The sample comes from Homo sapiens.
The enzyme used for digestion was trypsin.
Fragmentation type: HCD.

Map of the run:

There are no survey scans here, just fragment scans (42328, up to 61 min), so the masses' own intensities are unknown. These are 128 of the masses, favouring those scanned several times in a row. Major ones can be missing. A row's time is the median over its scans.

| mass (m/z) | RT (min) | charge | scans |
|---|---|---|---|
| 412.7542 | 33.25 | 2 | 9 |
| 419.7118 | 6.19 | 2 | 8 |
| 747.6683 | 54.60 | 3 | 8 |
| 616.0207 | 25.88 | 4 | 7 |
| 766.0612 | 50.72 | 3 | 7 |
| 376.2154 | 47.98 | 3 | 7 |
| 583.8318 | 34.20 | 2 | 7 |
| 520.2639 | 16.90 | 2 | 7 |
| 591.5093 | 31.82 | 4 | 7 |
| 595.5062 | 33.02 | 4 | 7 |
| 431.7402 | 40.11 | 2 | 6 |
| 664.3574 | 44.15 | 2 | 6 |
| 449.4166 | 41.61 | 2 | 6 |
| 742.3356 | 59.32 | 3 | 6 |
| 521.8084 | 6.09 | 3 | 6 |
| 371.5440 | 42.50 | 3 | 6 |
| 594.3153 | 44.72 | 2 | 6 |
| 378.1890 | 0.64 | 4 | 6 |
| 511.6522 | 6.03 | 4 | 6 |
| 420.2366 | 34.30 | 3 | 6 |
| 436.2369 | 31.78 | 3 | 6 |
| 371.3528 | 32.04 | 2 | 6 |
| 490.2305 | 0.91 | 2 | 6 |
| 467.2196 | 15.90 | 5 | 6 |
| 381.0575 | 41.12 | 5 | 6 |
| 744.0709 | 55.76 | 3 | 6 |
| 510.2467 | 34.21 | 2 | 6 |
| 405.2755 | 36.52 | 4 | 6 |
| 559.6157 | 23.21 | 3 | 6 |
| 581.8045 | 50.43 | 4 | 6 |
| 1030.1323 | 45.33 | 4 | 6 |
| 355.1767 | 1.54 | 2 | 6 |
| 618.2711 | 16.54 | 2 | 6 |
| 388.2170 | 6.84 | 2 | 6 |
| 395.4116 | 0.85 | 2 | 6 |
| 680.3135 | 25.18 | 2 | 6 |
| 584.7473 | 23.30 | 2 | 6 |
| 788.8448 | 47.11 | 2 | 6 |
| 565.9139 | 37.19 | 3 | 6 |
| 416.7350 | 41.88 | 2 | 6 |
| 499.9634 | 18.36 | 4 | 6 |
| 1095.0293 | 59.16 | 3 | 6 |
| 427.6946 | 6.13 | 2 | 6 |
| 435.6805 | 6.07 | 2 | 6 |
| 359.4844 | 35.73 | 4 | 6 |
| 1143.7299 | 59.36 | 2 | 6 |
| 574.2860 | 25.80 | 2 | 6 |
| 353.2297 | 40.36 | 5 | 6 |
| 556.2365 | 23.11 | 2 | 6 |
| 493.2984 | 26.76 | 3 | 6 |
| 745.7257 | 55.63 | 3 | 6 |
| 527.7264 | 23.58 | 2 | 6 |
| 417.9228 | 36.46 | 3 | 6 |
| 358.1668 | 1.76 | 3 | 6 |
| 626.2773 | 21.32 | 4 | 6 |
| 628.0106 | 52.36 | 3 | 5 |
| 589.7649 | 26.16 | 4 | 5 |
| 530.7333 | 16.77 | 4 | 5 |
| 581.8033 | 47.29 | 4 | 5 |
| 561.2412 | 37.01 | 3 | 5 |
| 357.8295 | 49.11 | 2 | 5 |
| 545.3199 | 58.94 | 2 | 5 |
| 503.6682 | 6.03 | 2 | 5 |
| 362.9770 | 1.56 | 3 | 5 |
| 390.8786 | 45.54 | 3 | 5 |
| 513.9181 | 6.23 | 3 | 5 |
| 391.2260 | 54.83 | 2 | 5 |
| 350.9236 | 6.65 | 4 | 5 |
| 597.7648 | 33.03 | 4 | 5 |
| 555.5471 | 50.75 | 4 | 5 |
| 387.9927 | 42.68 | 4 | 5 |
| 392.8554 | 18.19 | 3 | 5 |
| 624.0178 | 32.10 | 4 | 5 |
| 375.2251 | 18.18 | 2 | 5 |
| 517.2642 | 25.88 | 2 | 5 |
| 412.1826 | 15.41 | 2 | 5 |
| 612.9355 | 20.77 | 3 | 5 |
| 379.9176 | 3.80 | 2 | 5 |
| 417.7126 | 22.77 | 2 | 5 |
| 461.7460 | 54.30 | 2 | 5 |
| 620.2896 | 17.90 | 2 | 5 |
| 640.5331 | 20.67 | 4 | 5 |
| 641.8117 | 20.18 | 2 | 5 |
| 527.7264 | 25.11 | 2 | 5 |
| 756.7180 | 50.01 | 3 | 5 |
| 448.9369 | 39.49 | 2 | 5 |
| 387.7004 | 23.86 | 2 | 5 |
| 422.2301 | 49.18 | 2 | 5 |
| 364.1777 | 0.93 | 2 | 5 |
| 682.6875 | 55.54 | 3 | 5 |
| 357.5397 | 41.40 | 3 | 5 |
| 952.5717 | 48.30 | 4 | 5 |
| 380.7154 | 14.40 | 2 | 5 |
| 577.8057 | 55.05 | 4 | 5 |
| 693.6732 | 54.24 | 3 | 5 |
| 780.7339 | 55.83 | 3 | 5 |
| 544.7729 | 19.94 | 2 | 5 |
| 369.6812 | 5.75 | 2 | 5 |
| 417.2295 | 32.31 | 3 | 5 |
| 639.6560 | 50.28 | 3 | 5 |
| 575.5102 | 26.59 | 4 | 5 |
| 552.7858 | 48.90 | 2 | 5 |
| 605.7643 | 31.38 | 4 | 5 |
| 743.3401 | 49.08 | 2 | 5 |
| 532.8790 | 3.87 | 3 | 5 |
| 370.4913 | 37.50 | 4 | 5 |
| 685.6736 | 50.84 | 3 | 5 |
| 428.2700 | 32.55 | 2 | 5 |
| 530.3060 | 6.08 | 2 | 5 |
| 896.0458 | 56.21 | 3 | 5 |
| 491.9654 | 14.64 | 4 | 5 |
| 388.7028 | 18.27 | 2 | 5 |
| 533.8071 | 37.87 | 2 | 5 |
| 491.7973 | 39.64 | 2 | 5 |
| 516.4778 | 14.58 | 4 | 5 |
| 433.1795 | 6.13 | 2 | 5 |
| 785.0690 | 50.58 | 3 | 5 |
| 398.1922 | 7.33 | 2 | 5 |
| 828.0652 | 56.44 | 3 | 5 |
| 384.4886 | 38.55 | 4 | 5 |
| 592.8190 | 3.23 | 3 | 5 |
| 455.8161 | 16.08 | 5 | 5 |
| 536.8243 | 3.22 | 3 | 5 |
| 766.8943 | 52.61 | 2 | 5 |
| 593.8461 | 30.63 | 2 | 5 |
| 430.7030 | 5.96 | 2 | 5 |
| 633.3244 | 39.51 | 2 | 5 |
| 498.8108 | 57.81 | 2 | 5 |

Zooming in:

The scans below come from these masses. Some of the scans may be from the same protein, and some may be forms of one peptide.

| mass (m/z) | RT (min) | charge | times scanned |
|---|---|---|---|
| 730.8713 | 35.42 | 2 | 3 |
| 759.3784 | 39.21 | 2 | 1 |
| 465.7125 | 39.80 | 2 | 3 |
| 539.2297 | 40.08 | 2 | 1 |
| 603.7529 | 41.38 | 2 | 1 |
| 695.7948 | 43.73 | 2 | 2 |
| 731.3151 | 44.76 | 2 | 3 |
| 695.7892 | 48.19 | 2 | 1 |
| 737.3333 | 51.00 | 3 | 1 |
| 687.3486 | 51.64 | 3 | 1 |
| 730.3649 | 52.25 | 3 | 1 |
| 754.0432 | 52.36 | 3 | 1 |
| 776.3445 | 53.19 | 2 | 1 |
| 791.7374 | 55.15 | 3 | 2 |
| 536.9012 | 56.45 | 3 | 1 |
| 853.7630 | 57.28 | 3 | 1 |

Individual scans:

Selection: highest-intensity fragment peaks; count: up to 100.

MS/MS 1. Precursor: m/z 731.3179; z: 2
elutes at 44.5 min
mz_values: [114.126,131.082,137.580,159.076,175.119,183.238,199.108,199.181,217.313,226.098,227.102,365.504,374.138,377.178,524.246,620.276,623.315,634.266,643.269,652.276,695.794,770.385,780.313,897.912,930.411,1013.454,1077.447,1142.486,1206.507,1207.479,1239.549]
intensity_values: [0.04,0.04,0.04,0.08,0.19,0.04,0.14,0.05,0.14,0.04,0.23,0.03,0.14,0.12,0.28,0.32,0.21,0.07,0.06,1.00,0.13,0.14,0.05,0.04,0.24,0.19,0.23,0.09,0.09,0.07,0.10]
Peak labels:
175.12,y1 +R
377.18,y3 +SD
524.25,y4 +F
623.32,y5 +V
770.39,y6 +F
930.41,y7 +C(+57.02)
1077.45,y8 +M(+15.99)
1206.51,y9 +E
652.28,y10++ +P
695.79,y11++ +S
159.08,b2 +AS
1013.45,y8-CH4SO
1142.49,y9-CH4SO
1239.55,y10-CH4SO
620.28,y10-CH4SO++
643.27,y10-H2O++
131.08,a2
199.11,int(PE-CO)
227.10,int(PE)
374.14,int(PEM(+15.99))
Proposed sequence: ASPEM(+15.99)C(+57.02)FVFSDR, near certain, 99%
Source protein: Adenylosuccinate lyase (ADSL, P30566)

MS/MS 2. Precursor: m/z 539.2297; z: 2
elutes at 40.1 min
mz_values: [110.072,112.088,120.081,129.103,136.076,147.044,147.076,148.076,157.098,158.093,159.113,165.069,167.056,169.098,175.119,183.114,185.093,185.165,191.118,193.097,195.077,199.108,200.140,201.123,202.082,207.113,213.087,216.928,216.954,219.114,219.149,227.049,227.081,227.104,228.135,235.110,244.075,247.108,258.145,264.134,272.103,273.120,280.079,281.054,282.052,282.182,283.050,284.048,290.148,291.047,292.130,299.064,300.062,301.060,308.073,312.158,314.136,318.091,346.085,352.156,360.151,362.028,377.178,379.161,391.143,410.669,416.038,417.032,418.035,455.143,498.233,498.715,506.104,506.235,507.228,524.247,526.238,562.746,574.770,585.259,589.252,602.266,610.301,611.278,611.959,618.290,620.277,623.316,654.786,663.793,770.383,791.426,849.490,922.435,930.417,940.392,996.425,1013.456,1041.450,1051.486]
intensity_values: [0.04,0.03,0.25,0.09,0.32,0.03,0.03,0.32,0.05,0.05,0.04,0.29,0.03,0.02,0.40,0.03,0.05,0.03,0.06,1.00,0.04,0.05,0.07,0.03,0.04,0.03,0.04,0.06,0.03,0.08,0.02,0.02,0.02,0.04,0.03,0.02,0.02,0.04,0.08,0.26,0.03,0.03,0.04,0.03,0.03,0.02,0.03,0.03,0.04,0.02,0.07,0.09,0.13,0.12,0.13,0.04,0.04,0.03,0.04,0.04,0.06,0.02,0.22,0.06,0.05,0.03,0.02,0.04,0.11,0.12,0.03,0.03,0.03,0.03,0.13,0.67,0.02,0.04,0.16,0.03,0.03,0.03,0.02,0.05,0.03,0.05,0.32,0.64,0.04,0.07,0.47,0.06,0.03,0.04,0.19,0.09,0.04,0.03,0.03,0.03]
Relative to scan 1, the neutral mass is about 384.18 Da lighter. Recurring here: scan 1's y1, y3, y4, y5, y6 and y7.
Peak labels:
175.12,y1 +R
290.15,y2 +D
377.18,y3 +S
524.25,y4 +F
623.32,y5 +V
312.16,y5++
770.38,y6 +F
930.42,y7 +C(+57.02)
308.07,b2 +M(+15.99)C(+57.02)
455.14,b3 +F
158.09,y1-NH3
273.12,y2-NH3
360.15,y3-NH3
506.24,y4-H2O
244.08,b2-CH4SO
391.14,b3-CH4SO
280.08,a2
507.23,p-CH4SO++
112.09,imm. R-NH3
120.08,imm. F
Proposed sequence: M(+15.99)C(+57.02)FVFSDR, near certain, 99%
Source protein: Adenylosuccinate lyase (ADSL, P30566)

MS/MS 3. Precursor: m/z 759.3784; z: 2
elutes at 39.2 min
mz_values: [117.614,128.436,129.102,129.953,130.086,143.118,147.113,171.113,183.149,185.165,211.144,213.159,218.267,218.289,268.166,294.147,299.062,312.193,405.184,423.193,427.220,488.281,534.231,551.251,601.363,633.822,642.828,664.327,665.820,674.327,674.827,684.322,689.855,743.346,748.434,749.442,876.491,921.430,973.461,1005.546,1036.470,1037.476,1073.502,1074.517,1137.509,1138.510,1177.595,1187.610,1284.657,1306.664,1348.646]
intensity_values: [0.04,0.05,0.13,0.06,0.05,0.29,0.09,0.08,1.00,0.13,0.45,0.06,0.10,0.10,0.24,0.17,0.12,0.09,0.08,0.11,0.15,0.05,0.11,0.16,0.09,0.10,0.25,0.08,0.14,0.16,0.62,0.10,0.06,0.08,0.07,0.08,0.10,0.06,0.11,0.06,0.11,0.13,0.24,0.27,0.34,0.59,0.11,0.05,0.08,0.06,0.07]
Peak labels:
147.11,y1 +K
294.15,y2 +M(+15.99)
423.19,y3 +E
551.25,y4 +Q
664.33,y5 +I
921.43,y7 +EQ
1036.47,y8 +D
1137.51,y9 +T
674.33,y11++ +PI
171.11,b2 +GL
268.17,b3 +P
129.10,y1-H2O
130.09,y1-NH3
405.18,y3-H2O
534.23,y4-NH3
665.82,y11-NH3++
143.12,a2
312.19,int(PIT)
427.22,int(PITD)
684.32,int(PITDEQ)
1037.48,y8 M+1
Proposed sequence: GLPITDEQIQEM(+15.99)K, near certain, 99%
Source protein: Adenylosuccinate lyase (ADSL, P30566)

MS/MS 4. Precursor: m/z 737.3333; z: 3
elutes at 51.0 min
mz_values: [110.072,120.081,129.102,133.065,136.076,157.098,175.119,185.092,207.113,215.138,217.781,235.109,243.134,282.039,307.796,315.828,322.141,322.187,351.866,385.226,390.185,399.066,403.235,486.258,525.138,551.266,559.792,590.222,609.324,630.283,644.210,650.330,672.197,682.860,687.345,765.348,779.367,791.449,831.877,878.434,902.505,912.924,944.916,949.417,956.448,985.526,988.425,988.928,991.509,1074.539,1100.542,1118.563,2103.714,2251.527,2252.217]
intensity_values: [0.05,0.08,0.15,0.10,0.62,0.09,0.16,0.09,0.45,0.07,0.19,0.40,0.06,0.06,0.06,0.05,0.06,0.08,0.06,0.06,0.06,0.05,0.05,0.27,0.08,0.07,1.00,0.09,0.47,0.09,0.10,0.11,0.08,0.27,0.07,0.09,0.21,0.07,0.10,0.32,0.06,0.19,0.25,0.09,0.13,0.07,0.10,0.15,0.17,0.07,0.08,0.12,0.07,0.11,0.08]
Peak labels:
175.12,y1 +R
322.19,y2 +F
385.23,y5++ +RYK
486.26,y7++ +SD
1118.56,y8 +F
559.79,y8++
609.32,y9++ +V
682.86,y10++ +F
831.88,y12++ +M(+15.99)C(+47.98)
630.28,y14+++ +PE
988.43,y15++ +S
235.11,b2 +YA
322.14,b3 +S
944.92,b15++
207.11,a2
157.10,int(SP-CO)
185.09,int(SP)
672.20,int(PEM(+15.99)C(+47.98)F)
120.08,imm. F
136.08,imm. Y
988.93,y15++ M+1
Proposed sequence: YASPEM(+15.99)C(+47.98)FVFSDRYKFR, very likely, 90%
Source protein: Adenylosuccinate lyase (ADSL, P30566)

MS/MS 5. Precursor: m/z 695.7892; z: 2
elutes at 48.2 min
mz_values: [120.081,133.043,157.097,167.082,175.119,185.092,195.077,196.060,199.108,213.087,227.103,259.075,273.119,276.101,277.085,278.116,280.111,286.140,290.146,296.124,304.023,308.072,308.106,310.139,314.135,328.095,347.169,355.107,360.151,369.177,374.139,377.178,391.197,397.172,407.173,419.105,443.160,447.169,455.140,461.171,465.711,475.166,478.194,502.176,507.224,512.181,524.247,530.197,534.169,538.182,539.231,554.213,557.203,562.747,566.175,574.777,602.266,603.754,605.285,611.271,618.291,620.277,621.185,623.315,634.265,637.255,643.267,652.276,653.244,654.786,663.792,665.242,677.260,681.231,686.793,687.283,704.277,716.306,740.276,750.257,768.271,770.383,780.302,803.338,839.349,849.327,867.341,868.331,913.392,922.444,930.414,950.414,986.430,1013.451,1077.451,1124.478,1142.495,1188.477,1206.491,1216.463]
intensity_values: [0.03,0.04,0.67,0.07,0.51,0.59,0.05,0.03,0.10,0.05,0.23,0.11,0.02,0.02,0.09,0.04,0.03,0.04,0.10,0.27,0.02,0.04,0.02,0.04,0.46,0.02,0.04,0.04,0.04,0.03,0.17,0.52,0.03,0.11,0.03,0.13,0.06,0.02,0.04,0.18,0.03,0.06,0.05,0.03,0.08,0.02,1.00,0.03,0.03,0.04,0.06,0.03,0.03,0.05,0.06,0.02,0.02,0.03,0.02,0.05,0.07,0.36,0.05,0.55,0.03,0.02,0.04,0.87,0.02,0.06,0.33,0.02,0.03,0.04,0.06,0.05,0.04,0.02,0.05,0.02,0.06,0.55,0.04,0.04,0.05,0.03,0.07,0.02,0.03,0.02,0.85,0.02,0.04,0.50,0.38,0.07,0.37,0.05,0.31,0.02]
Against scan 1, the neutral mass is about 71.06 Da lighter. Recurring here: scan 1's y3, y4, y5, y6, y7, y8, y9 and y10++.
Peak labels:
175.12,y1 +R
290.15,y2 +D
377.18,y3 +S
524.25,y4 +F
623.32,y5 +V
770.38,y6 +F
930.41,y7 +C(+57.02)
465.71,y7++
1077.45,y8 +M(+15.99)
539.23,y8++
1206.49,y9 +E
603.75,y9++
652.28,y10++ +P
185.09,b2 +SP
314.14,b3 +E
461.17,b4 +M(+15.99)
768.27,b6 +C(+57.02)F
867.34,b7 +V
1216.46,b10 +FSD
273.12,y2-NH3
360.15,y3-NH3
507.22,y4-NH3
913.39,y7-NH3
1013.45,y8-CH4SO
1142.50,y9-CH4SO
1188.48,y9-H2O
620.28,y10-CH4SO++
643.27,y10-H2O++
167.08,b2-H2O
296.12,b3-H2O
397.17,b4-CH4SO
443.16,b4-H2O
557.20,b5-CH4SO
704.28,b6-CH4SO
750.26,b6-H2O
803.34,b7-CH4SO
849.33,b7-H2O
950.41,b8-CH4SO
157.10,a2
286.14,a3
740.28,a6
839.35,a7
663.79,p-CH4SO++
686.79,p-H2O++
687.28,p-NH3++
199.11,int(PE-CO)
227.10,int(PE)
259.08,int(EM(+15.99)-H2O)
277.09,int(EM(+15.99))
280.11,int(C(+57.02)F-CO)
308.07,int(M(+15.99)C(+57.02))
308.11,int(C(+57.02)F)
374.14,int(PEM(+15.99))
407.17,int(C(+57.02)FV)
455.14,int(M(+15.99)C(+57.02)F)
534.17,int(PEM(+15.99)C(+57.02))
554.21,int(M(+15.99)C(+57.02)FV)
780.30,int(PEM(+15.99)C(+57.02)FV)
120.08,imm. F
133.04,imm. C(cam)
Proposed sequence: SPEM(+15.99)C(+57.02)FVFSDR, very likely, 90%
Source protein: Adenylosuccinate lyase (ADSL, P30566)

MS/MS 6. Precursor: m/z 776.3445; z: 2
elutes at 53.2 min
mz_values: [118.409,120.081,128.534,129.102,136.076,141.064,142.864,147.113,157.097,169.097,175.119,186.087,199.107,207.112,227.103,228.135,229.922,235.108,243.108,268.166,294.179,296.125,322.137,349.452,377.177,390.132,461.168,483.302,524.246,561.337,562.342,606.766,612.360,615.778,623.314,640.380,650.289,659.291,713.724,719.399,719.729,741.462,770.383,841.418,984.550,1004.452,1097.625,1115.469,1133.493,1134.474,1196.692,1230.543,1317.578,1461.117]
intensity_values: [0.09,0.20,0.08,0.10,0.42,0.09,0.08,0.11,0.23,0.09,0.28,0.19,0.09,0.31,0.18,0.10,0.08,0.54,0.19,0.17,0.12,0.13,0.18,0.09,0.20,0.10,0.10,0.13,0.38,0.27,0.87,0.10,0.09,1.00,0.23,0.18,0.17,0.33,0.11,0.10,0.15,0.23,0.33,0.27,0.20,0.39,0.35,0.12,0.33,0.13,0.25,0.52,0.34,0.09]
Compared with scan 1, this peptide measures about 90.05 Da heavier. The peaks in common include scan 1's y1, y3, y4, y5 and y6.
Peak labels:
175.12,y1 +R
377.18,y3 +SD
524.25,y4 +F
623.31,y5 +V
770.38,y6 +F
1004.45,y8 +MC
1133.49,y9 +E
1230.54,y10 +P
615.78,y10++
1317.58,y11 +S
659.29,y11++
235.11,b2 +YA
322.14,b3 +S
1115.47,y9-H2O
606.77,y10-H2O++
650.29,y11-H2O++
207.11,a2
199.11,int(PE-CO)
227.10,int(PE)
120.08,imm. F
136.08,imm. Y
Proposed sequence: YASPEMCFVFSDR, very likely, 90%
Source protein: Adenylosuccinate lyase (ADSL, P30566)

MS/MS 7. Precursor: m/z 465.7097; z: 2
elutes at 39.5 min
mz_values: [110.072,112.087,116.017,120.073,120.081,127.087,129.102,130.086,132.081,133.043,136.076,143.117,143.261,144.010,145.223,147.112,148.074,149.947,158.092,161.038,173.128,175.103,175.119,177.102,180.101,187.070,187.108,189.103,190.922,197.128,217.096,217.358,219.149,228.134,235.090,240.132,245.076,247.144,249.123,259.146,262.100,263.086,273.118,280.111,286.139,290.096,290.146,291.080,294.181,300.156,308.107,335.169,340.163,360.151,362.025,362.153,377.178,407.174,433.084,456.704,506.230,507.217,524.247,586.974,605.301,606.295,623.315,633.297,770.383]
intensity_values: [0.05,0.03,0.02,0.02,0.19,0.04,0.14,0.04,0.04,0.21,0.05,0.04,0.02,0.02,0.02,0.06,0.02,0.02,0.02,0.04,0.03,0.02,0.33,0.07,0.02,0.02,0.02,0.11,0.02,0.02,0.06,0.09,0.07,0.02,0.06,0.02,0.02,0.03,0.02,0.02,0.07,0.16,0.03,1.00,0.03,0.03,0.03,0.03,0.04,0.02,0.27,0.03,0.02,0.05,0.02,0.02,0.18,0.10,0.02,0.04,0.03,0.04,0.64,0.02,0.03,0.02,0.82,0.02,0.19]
Compared with scan 6, the neutral mass is about 621.27 Da lighter. The peaks in common include that scan's y1, y3, y4, y5 and y6.
Peak labels:
175.12,y1 +R
290.15,y2 +D
377.18,y3 +S
524.25,y4 +F
623.32,y5 +V
770.38,y6 +F
308.11,b2 +C(+57.02)F
407.17,b3 +V
158.09,y1-NH3
273.12,y2-NH3
360.15,y3-NH3
507.22,y4-NH3
605.30,y5-H2O
606.30,y5-NH3
290.10,b2-H2O
133.04,a1
280.11,a2
456.70,p-H2O++
219.15,int(FV-CO)
247.14,int(FV)
112.09,imm. R-NH3
120.08,imm. F
Proposed sequence: C(+57.02)FVFSDR, near certain, 99%
Source protein: Adenylosuccinate lyase (ADSL, P30566)

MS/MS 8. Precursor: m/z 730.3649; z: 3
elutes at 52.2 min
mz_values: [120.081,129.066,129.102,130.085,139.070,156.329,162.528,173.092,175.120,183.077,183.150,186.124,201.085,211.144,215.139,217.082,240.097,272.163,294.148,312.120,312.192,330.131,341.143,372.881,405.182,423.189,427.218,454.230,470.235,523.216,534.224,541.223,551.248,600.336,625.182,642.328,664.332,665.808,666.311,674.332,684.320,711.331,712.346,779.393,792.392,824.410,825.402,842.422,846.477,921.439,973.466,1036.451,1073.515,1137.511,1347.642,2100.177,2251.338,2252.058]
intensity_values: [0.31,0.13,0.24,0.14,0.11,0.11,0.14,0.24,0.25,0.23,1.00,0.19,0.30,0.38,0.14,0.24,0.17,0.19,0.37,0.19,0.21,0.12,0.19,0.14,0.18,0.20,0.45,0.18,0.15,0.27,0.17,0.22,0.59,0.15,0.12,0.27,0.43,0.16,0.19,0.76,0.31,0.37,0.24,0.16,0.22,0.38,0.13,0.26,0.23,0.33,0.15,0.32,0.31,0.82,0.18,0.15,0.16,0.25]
Relative to scan 3, the neutral mass is about 671.33 Da heavier. The peaks in common include that scan's y2, y3, y4, y5, y7, y8, y9 and y11++.
Peak labels:
294.15,y2 +M(+15.99)K
423.19,y3 +E
551.25,y4 +Q
664.33,y5 +I
792.39,y6 +Q
921.44,y7 +E
1036.45,y8 +D
1137.51,y9 +T
1347.64,y11 +PI
674.33,y11++
201.09,b2 +EA
330.13,b3 +E
842.42,b8
129.10,y1-H2O
130.09,y1-NH3
405.18,y3-H2O
534.22,y4-NH3
600.34,y5-CH4SO
1073.52,y9-CH4SO
642.33,y11-CH4SO++
665.81,y11-NH3++
183.08,b2-H2O
312.12,b3-H2O
541.22,b5-H2O
711.33,b7-H2O
824.41,b8-H2O
825.40,b8-NH3
173.09,a2
183.15,int(LP-CO)
211.14,int(LP)
215.14,int(TL)
217.08,int(TD)
312.19,int(PIT)
427.22,int(PITD)
684.32,int(PITDEQ)
666.31,y11-NH3++ M+1
Proposed sequence: EAEQTLGLPITDEQIQEM(+15.99)K, near certain, 99%
Source protein: Adenylosuccinate lyase (ADSL, P30566)

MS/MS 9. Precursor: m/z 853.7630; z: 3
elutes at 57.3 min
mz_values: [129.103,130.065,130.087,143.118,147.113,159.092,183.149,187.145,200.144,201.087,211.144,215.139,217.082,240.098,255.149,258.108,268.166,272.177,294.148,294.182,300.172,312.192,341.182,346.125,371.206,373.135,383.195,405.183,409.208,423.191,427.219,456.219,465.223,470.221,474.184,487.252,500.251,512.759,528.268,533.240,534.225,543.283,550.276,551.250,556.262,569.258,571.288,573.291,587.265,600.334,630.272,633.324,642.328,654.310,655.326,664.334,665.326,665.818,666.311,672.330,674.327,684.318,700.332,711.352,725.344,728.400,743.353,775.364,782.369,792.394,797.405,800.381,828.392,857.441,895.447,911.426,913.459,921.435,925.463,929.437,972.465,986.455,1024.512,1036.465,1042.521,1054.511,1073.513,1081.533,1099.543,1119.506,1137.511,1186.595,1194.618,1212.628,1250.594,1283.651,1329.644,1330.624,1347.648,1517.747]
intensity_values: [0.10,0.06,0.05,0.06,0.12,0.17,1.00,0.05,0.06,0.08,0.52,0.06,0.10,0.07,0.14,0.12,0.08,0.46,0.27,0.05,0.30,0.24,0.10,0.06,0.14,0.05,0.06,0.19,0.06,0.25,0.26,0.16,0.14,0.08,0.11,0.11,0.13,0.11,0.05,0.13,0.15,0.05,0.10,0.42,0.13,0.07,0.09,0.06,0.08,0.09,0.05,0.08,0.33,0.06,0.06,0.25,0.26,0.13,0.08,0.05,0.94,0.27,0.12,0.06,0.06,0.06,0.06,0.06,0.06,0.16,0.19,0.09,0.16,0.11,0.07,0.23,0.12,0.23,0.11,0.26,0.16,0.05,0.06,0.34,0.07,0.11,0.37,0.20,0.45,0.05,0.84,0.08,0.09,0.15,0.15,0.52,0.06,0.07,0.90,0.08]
Against scan 8, this peptide measures about 370.19 Da heavier. The peaks in common include that scan's y4, y5, y6, y7, y8, y9, y11 and y11++. Moved by the same mass: scan 8's b2 to 571.29 (b5 here), b3 to 700.33 (b6 here), b8 to 1212.63 (b11 here).
Peak labels:
147.11,y1 +K
294.15,y2 +M(+15.99)
423.19,y3 +E
551.25,y4 +Q
664.33,y5 +I
792.39,y6 +Q
921.44,y7 +E
1036.47,y8 +D
1137.51,y9 +T
569.26,y9++
1250.59,y10 +I
1347.65,y11 +P
674.33,y11++
1517.75,y13 +GL
300.17,b2 +WL
371.21,b3 +A
500.25,b4 +E
571.29,b5 +A
700.33,b6 +E
828.39,b7 +Q
929.44,b8 +T
1042.52,b9 +L
1099.54,b10 +G
1212.63,b11 +L
129.10,y1-H2O
130.09,y1-NH3
405.18,y3-H2O
487.25,y4-CH4SO
533.24,y4-H2O
534.23,y4-NH3
600.33,y5-CH4SO
775.36,y6-NH3
972.47,y8-CH4SO
1073.51,y9-CH4SO
1119.51,y9-H2O
1186.60,y10-CH4SO
1283.65,y11-CH4SO
1329.64,y11-H2O
1330.62,y11-NH3
642.33,y11-CH4SO++
665.33,y11-H2O++
665.82,y11-NH3++
857.44,y15-H2O++
911.43,b8-H2O
1024.51,b9-H2O
1081.53,b10-H2O
1194.62,b11-H2O
272.18,a2
183.15,int(LP-CO)
187.15,int(TL-CO)
201.09,int(AE)
211.14,int(LP)
215.14,int(TL)
217.08,int(TD)
240.10,int(EQ-H2O)
258.11,int(EQ)
268.17,int(GLP)
294.18,int(PIT-H2O)
312.19,int(PIT)
346.13,int(TDE)
373.14,int(DEQ)
427.22,int(PITD)
474.18,int(TDEQ)
556.26,int(PITDE)
684.32,int(PITDEQ)
159.09,imm. W
Proposed sequence: WLAEAEQTLGLPITDEQIQEM(+15.99)K, near certain, 98%
Source protein: Adenylosuccinate lyase (ADSL, P30566)

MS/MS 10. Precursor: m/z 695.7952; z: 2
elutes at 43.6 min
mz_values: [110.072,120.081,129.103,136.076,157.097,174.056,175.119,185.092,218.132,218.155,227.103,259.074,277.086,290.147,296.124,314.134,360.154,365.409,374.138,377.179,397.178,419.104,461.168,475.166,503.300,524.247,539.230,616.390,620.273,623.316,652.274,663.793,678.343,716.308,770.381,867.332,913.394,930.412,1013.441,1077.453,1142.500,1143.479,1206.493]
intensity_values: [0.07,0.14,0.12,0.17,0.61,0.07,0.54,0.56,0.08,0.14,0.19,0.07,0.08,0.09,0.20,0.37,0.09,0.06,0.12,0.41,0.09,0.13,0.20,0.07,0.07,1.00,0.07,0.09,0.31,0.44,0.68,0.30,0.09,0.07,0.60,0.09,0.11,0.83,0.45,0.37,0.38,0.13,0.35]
Same precursor as scan 5, but 5 min earlier. The peaks in common include scan 5's y4, y5, y6, y7, y8, y8++, y9 and y10++.
Peak labels:
175.12,y1 +R
290.15,y2 +D
377.18,y3 +S
524.25,y4 +F
623.32,y5 +V
770.38,y6 +F
930.41,y7 +C(+57.02)
1077.45,y8 +M(+15.99)
539.23,y8++
1206.49,y9 +E
652.27,y10++ +P
185.09,b2 +SP
314.13,b3 +E
461.17,b4 +M(+15.99)
867.33,b7 +C(+57.02)FV
360.15,y3-NH3
913.39,y7-NH3
1142.50,y9-CH4SO
620.27,y10-CH4SO++
296.12,b3-H2O
157.10,a2
663.79,p-CH4SO++
227.10,int(PE)
259.07,int(EM(+15.99)-H2O)
277.09,int(EM(+15.99))
374.14,int(PEM(+15.99))
120.08,imm. F
Proposed sequence: SPEM(+15.99)C(+57.02)FVFSDR, near certain, 99%
Source protein: Adenylosuccinate lyase (ADSL, P30566)

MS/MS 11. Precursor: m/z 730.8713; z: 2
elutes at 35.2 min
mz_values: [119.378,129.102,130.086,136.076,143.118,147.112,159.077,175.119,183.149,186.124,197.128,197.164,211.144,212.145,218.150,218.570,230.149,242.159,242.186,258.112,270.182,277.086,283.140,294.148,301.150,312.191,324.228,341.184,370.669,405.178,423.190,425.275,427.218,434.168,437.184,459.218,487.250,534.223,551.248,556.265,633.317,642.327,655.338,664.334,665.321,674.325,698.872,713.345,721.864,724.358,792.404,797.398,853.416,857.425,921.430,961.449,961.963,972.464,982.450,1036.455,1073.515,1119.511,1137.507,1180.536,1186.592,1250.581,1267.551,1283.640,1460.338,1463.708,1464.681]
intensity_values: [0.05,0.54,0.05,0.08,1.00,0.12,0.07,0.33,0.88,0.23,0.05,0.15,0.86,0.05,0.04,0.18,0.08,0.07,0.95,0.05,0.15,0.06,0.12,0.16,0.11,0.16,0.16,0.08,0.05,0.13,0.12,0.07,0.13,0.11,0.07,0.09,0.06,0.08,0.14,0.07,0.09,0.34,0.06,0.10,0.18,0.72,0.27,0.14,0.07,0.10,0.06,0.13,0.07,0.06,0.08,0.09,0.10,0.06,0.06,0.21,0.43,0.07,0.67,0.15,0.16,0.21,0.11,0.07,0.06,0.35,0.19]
Compared with scan 3, this peptide measures about 57.01 Da lighter. Shared peaks include scan 3's y2, y3, y4, y5, y7, y8, y9 and y11++. Shifted by that mass: scan 3's b3 to 211.14 (b2 here).
Peak labels:
147.11,y1 +K
294.15,y2 +M(+15.99)
423.19,y3 +E
551.25,y4 +Q
664.33,y5 +I
921.43,y7 +EQ
1036.46,y8 +D
1137.51,y9 +T
1250.58,y10 +I
674.33,y11++ +P
211.14,b2 +LP
324.23,b3 +I
425.28,b4 +T
797.40,b7 +DEQ
129.10,y1-H2O
130.09,y1-NH3
230.15,y2-CH4SO
405.18,y3-H2O
487.25,y4-CH4SO
534.22,y4-NH3
972.46,y8-CH4SO
1073.52,y9-CH4SO
1186.59,y10-CH4SO
1283.64,y11-CH4SO
642.33,y11-CH4SO++
665.32,y11-H2O++
183.15,a2
698.87,p-CH4SO++
721.86,p-H2O++
312.19,int(PIT)
427.22,int(PITD)
212.15,b2 M+1
Proposed sequence: LPITDEQIQEM(+15.99)K, near certain, 99%
Source protein: Adenylosuccinate lyase (ADSL, P30566)

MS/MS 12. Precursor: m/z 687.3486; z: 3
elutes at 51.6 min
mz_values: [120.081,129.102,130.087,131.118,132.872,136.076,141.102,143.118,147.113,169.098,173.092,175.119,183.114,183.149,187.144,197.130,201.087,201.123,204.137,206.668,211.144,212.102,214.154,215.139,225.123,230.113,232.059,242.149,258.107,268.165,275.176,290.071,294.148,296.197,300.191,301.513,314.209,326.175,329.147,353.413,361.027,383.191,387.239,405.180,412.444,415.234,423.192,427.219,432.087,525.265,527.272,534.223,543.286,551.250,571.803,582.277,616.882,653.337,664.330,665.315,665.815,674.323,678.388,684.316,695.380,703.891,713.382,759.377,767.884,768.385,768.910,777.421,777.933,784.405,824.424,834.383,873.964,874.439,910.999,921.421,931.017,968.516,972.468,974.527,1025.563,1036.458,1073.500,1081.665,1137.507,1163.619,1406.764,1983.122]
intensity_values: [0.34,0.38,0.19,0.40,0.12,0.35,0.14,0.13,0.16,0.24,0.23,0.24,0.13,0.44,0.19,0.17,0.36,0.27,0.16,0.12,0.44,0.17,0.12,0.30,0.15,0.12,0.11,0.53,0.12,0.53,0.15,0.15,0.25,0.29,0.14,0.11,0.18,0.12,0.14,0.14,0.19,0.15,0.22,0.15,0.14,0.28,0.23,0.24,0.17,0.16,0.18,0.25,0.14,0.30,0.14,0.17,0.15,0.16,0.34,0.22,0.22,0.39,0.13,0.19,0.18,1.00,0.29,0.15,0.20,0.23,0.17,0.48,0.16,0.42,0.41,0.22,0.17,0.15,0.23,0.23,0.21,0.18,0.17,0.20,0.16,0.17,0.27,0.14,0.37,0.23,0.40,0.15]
Against scan 8, the neutral mass is about 129.05 Da lighter. The peaks in common include scan 8's y2, y3, y4, y5, y7, y8, y9 and y11++. Shifted by that mass: scan 8's b3 to 201.09 (b2 here), b8 to 713.38 (b7 here).
Peak labels:
147.11,y1 +K
294.15,y2 +M(+15.99)
423.19,y3 +E
212.10,y3++
551.25,y4 +Q
664.33,y5 +I
921.42,y7 +EQ
1036.46,y8 +D
1137.51,y9 +T
674.32,y11++ +PI
759.38,y13++ +GL
201.09,b2 +AE
329.15,b3 +Q
543.29,b5 +TL
713.38,b7 +GL
129.10,y1-H2O
130.09,y1-NH3
405.18,y3-H2O
534.22,y4-NH3
972.47,y8-CH4SO
665.32,y11-H2O++
665.82,y11-NH3++
525.27,b5-H2O
582.28,b6-H2O
695.38,b7-H2O
173.09,a2
268.17,int(GLP)
427.22,int(PITD)
684.32,int(PITDEQ)
Proposed sequence: AEQTLGLPITDEQIQEM(+15.99)K, near certain, 99%
Source protein: Adenylosuccinate lyase (ADSL, P30566)

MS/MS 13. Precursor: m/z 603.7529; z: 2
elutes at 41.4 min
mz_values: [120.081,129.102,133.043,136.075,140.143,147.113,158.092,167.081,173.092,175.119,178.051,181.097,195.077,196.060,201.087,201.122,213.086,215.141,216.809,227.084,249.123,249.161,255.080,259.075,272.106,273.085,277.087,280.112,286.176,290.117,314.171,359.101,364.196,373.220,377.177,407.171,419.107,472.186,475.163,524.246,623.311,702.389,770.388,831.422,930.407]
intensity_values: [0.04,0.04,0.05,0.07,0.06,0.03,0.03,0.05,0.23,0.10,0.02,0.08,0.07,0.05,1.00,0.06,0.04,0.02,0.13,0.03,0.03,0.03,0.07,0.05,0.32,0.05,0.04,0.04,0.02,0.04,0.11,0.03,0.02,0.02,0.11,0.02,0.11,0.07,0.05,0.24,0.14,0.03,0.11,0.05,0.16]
Compared with scan 2, the neutral mass is about 129.05 Da heavier. Shared peaks include scan 2's y1, y3, y4, y5, y6 and y7.
Peak labels:
175.12,y1 +R
377.18,y3 +SD
524.25,y4 +F
623.31,y5 +V
770.39,y6 +F
930.41,y7 +C(+57.02)
277.09,b2 +EM(+15.99)
158.09,y1-NH3
213.09,b2-CH4SO
259.08,b2-H2O
419.11,b3-H2O
120.08,imm. F
133.04,imm. C(cam)
Proposed sequence: EM(+15.99)C(+57.02)FVFSDR, near certain, 99%
Source protein: Adenylosuccinate lyase (ADSL, P30566)

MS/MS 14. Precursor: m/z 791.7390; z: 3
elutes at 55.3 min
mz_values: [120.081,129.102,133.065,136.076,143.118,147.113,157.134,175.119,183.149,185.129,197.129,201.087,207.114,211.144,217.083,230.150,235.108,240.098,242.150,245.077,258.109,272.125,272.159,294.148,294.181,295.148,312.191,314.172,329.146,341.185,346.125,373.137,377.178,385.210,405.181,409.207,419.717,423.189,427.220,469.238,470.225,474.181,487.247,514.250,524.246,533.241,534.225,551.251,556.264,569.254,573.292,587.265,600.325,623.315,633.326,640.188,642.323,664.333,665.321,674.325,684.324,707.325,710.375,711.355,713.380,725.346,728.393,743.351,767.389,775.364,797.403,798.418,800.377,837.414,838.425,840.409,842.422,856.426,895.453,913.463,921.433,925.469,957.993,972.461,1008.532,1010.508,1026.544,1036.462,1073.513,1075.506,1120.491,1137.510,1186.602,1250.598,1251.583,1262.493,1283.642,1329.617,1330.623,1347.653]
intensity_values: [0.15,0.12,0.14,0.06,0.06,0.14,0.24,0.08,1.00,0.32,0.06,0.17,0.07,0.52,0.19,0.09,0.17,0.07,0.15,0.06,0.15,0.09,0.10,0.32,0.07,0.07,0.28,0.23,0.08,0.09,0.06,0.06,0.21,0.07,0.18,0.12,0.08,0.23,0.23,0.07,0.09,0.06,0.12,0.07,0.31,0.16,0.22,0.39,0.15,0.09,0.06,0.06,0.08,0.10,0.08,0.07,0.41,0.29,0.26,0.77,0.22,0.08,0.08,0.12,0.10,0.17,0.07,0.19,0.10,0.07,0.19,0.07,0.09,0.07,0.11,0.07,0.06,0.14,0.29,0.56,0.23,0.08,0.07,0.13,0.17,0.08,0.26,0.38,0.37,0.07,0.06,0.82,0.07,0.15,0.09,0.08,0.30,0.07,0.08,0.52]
Compared with scan 8, this peptide measures about 184.12 Da heavier. The peaks in common include scan 8's y3, y4, y5, y7, y8, y9, y11 and y11++. Moved by the same mass: scan 8's b2 to 385.21 (b4 here), b3 to 514.25 (b5 here), b8 to 1026.54 (b10 here).
Peak labels:
147.11,y1 +K
294.15,y2 +M(+15.99)
423.19,y3 +E
551.25,y4 +Q
664.33,y5 +I
921.43,y7 +EQ
1036.46,y8 +D
1137.51,y9 +T
569.25,y9++
1250.60,y10 +I
1347.65,y11 +P
674.33,y11++
185.13,b2 +LA
314.17,b3 +E
385.21,b4 +A
514.25,b5 +E
743.35,b7 +QT
913.46,b9 +LG
1026.54,b10 +L
129.10,y1-H2O
230.15,y2-CH4SO
405.18,y3-H2O
533.24,y4-H2O
534.23,y4-NH3
728.39,y6-CH4SO
775.36,y6-NH3
972.46,y8-CH4SO
1073.51,y9-CH4SO
1120.49,y9-NH3
1186.60,y10-CH4SO
1283.64,y11-CH4SO
1330.62,y11-NH3
642.32,y11-CH4SO++
665.32,y11-H2O++
725.35,b7-H2O
838.43,b8-H2O
895.45,b9-H2O
1008.53,b10-H2O
157.13,a2
183.15,int(LP-CO)
201.09,int(AE)
211.14,int(LP)
217.08,int(TD)
240.10,int(EQ-H2O)
242.15,int(QI)
245.08,int(DE)
258.11,int(EQ)
272.13,int(AEA)
272.16,int(TLG)
294.18,int(PIT-H2O)
312.19,int(PIT)
329.15,int(AEQ)
346.13,int(TDE)
373.14,int(DEQ)
427.22,int(PITD)
474.18,int(TDEQ)
556.26,int(PITDE)
684.32,int(PITDEQ)
Proposed sequence: LAEAEQTLGLPITDEQIQEM(+15.99)K, near certain, 99%
Source protein: Adenylosuccinate lyase (ADSL, P30566)

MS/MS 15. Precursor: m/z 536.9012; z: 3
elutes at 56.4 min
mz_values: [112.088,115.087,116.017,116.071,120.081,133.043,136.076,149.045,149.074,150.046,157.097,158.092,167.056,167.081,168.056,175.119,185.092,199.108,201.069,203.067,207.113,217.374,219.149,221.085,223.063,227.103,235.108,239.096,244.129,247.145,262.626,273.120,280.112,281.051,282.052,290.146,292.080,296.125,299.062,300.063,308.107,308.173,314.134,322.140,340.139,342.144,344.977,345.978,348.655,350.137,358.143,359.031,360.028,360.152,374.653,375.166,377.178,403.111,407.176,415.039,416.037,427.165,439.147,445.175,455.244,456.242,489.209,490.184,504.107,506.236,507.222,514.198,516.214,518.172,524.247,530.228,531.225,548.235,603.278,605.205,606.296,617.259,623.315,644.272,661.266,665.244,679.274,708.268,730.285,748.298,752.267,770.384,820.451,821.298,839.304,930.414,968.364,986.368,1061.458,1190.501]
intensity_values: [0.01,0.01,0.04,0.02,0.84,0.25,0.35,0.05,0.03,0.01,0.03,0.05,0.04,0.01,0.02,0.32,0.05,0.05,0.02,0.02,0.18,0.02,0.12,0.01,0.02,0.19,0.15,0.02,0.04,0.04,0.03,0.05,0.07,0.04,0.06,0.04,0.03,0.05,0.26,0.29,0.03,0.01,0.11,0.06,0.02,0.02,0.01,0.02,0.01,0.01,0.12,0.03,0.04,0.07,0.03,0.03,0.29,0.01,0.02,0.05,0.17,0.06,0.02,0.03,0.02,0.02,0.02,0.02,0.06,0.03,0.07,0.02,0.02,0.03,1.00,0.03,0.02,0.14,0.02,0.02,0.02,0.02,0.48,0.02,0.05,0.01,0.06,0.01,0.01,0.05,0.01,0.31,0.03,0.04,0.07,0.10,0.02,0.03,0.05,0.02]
Relative to scan 6, this peptide measures about 57.01 Da heavier. The peaks in common include that scan's b2, b3, y1, y3, y4, y5 and y6. Moved by the same mass: that scan's y8 to 1061.46, y9 to 1190.50.
Peak labels:
175.12,y1 +R
290.15,y2 +D
377.18,y3 +S
524.25,y4 +F
262.63,y4++
623.32,y5 +V
770.38,y6 +F
930.41,y7 +C(+57.02)
1061.46,y8 +M
1190.50,y9 +E
235.11,b2 +YA
322.14,b3 +S
548.24,b5 +PE
679.27,b6 +M
839.30,b7 +C(+57.02)
986.37,b8 +F
158.09,y1-NH3
273.12,y2-NH3
360.15,y3-NH3
506.24,y4-H2O
507.22,y4-NH3
530.23,b5-H2O
661.27,b6-H2O
821.30,b7-H2O
968.36,b8-H2O
207.11,a2
157.10,int(SP-CO)
167.08,int(SP-H2O)
185.09,int(SP)
199.11,int(PE-CO)
203.07,int(SD)
219.15,int(FV-CO)
227.10,int(PE)
247.15,int(FV)
280.11,int(C(+57.02)F-CO)
292.08,int(MC(+57.02))
296.13,int(SPE-H2O)
308.11,int(C(+57.02)F)
314.13,int(SPE)
350.14,int(FSD)
358.14,int(PEM)
407.18,int(C(+57.02)FV)
439.15,int(MC(+57.02)F)
445.18,int(SPEM)
518.17,int(PEMC(+57.02))
665.24,int(PEMC(+57.02)F)
112.09,imm. R-NH3
120.08,imm. F
133.04,imm. C(cam)
136.08,imm. Y
Proposed sequence: YASPEMC(+57.02)FVFSDR, near certain, 99%
Source protein: Adenylosuccinate lyase (ADSL, P30566)

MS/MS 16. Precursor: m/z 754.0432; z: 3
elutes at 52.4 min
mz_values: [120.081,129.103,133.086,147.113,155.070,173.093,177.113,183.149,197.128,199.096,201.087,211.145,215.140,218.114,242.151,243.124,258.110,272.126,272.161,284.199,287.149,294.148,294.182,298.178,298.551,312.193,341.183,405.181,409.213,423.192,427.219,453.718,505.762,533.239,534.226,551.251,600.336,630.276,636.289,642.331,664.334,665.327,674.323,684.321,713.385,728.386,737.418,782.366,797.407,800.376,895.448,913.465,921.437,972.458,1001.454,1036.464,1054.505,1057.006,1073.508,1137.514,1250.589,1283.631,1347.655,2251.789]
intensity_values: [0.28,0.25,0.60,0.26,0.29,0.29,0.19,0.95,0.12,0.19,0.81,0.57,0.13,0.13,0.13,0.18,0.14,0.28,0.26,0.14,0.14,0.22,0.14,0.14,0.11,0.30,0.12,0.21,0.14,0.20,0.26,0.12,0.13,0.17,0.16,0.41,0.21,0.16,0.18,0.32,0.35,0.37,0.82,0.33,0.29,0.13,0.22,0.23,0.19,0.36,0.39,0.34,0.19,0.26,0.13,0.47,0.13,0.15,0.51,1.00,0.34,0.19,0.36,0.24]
Relative to scan 8, this peptide measures about 71.03 Da heavier. The peaks in common include that scan's y3, y4, y5, y7, y8, y9, y11 and y11++. Shifted by that mass: that scan's b2 to 272.13 (b3 here), b8 to 913.47 (b9 here).
Peak labels:
147.11,y1 +K
294.15,y2 +M(+15.99)
423.19,y3 +E
551.25,y4 +Q
664.33,y5 +I
921.44,y7 +EQ
1036.46,y8 +D
1137.51,y9 +T
1250.59,y10 +I
1347.66,y11 +P
674.32,y11++
201.09,b2 +AE
272.13,b3 +A
630.28,b6 +EQT
800.38,b8 +LG
913.47,b9 +L
129.10,y1-H2O
405.18,y3-H2O
533.24,y4-H2O
534.23,y4-NH3
600.34,y5-CH4SO
1073.51,y9-CH4SO
642.33,y11-CH4SO++
665.33,y11-H2O++
782.37,b8-H2O
895.45,b9-H2O
173.09,a2
183.15,int(LP-CO)
197.13,int(TL-H2O)
211.15,int(LP)
215.14,int(TL)
242.15,int(QI)
258.11,int(EQ)
272.16,int(TLG)
284.20,int(LGL)
294.18,int(PIT-H2O)
312.19,int(PIT)
427.22,int(PITD)
684.32,int(PITDEQ)
Proposed sequence: AEAEQTLGLPITDEQIQEM(+15.99)K, near certain, 99%
Source protein: Adenylosuccinate lyase (ADSL, P30566)

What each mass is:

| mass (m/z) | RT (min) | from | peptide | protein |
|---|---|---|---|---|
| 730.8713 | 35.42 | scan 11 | LPITDEQIQEM(+15.99)K | ADSL |
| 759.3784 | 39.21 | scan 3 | GLPITDEQIQEM(+15.99)K | ADSL |
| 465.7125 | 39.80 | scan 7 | C(+57.02)FVFSDR | ADSL |
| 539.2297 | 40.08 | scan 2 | M(+15.99)C(+57.02)FVFSDR | ADSL |
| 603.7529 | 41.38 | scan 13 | EM(+15.99)C(+57.02)FVFSDR | ADSL |
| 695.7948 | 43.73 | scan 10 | SPEM(+15.99)C(+57.02)FVFSDR | ADSL |
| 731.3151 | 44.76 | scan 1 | ASPEM(+15.99)C(+57.02)FVFSDR | ADSL |
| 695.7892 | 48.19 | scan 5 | SPEM(+15.99)C(+57.02)FVFSDR | ADSL |
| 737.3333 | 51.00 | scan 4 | YASPEM(+15.99)C(+47.98)FVFSDRYKFR | ADSL |
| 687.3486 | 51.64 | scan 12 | AEQTLGLPITDEQIQEM(+15.99)K | ADSL |
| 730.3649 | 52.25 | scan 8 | EAEQTLGLPITDEQIQEM(+15.99)K | ADSL |
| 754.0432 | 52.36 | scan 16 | AEAEQTLGLPITDEQIQEM(+15.99)K | ADSL |
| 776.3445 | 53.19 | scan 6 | YASPEMCFVFSDR | ADSL |
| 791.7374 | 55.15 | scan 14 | LAEAEQTLGLPITDEQIQEM(+15.99)K | ADSL |
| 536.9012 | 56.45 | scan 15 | YASPEMC(+57.02)FVFSDR | ADSL |
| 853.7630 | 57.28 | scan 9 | WLAEAEQTLGLPITDEQIQEM(+15.99)K | ADSL |

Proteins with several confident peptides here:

- Scans 1, 2, 3, 4, 5, 6, 7, 8, 9, 10, 11, 12, 13, 14, 15 and 16: 14 peptides of Adenylosuccinate lyase (ADSL, P30566). These scans cover residues 21-37 and 45-66 of its 484 residues.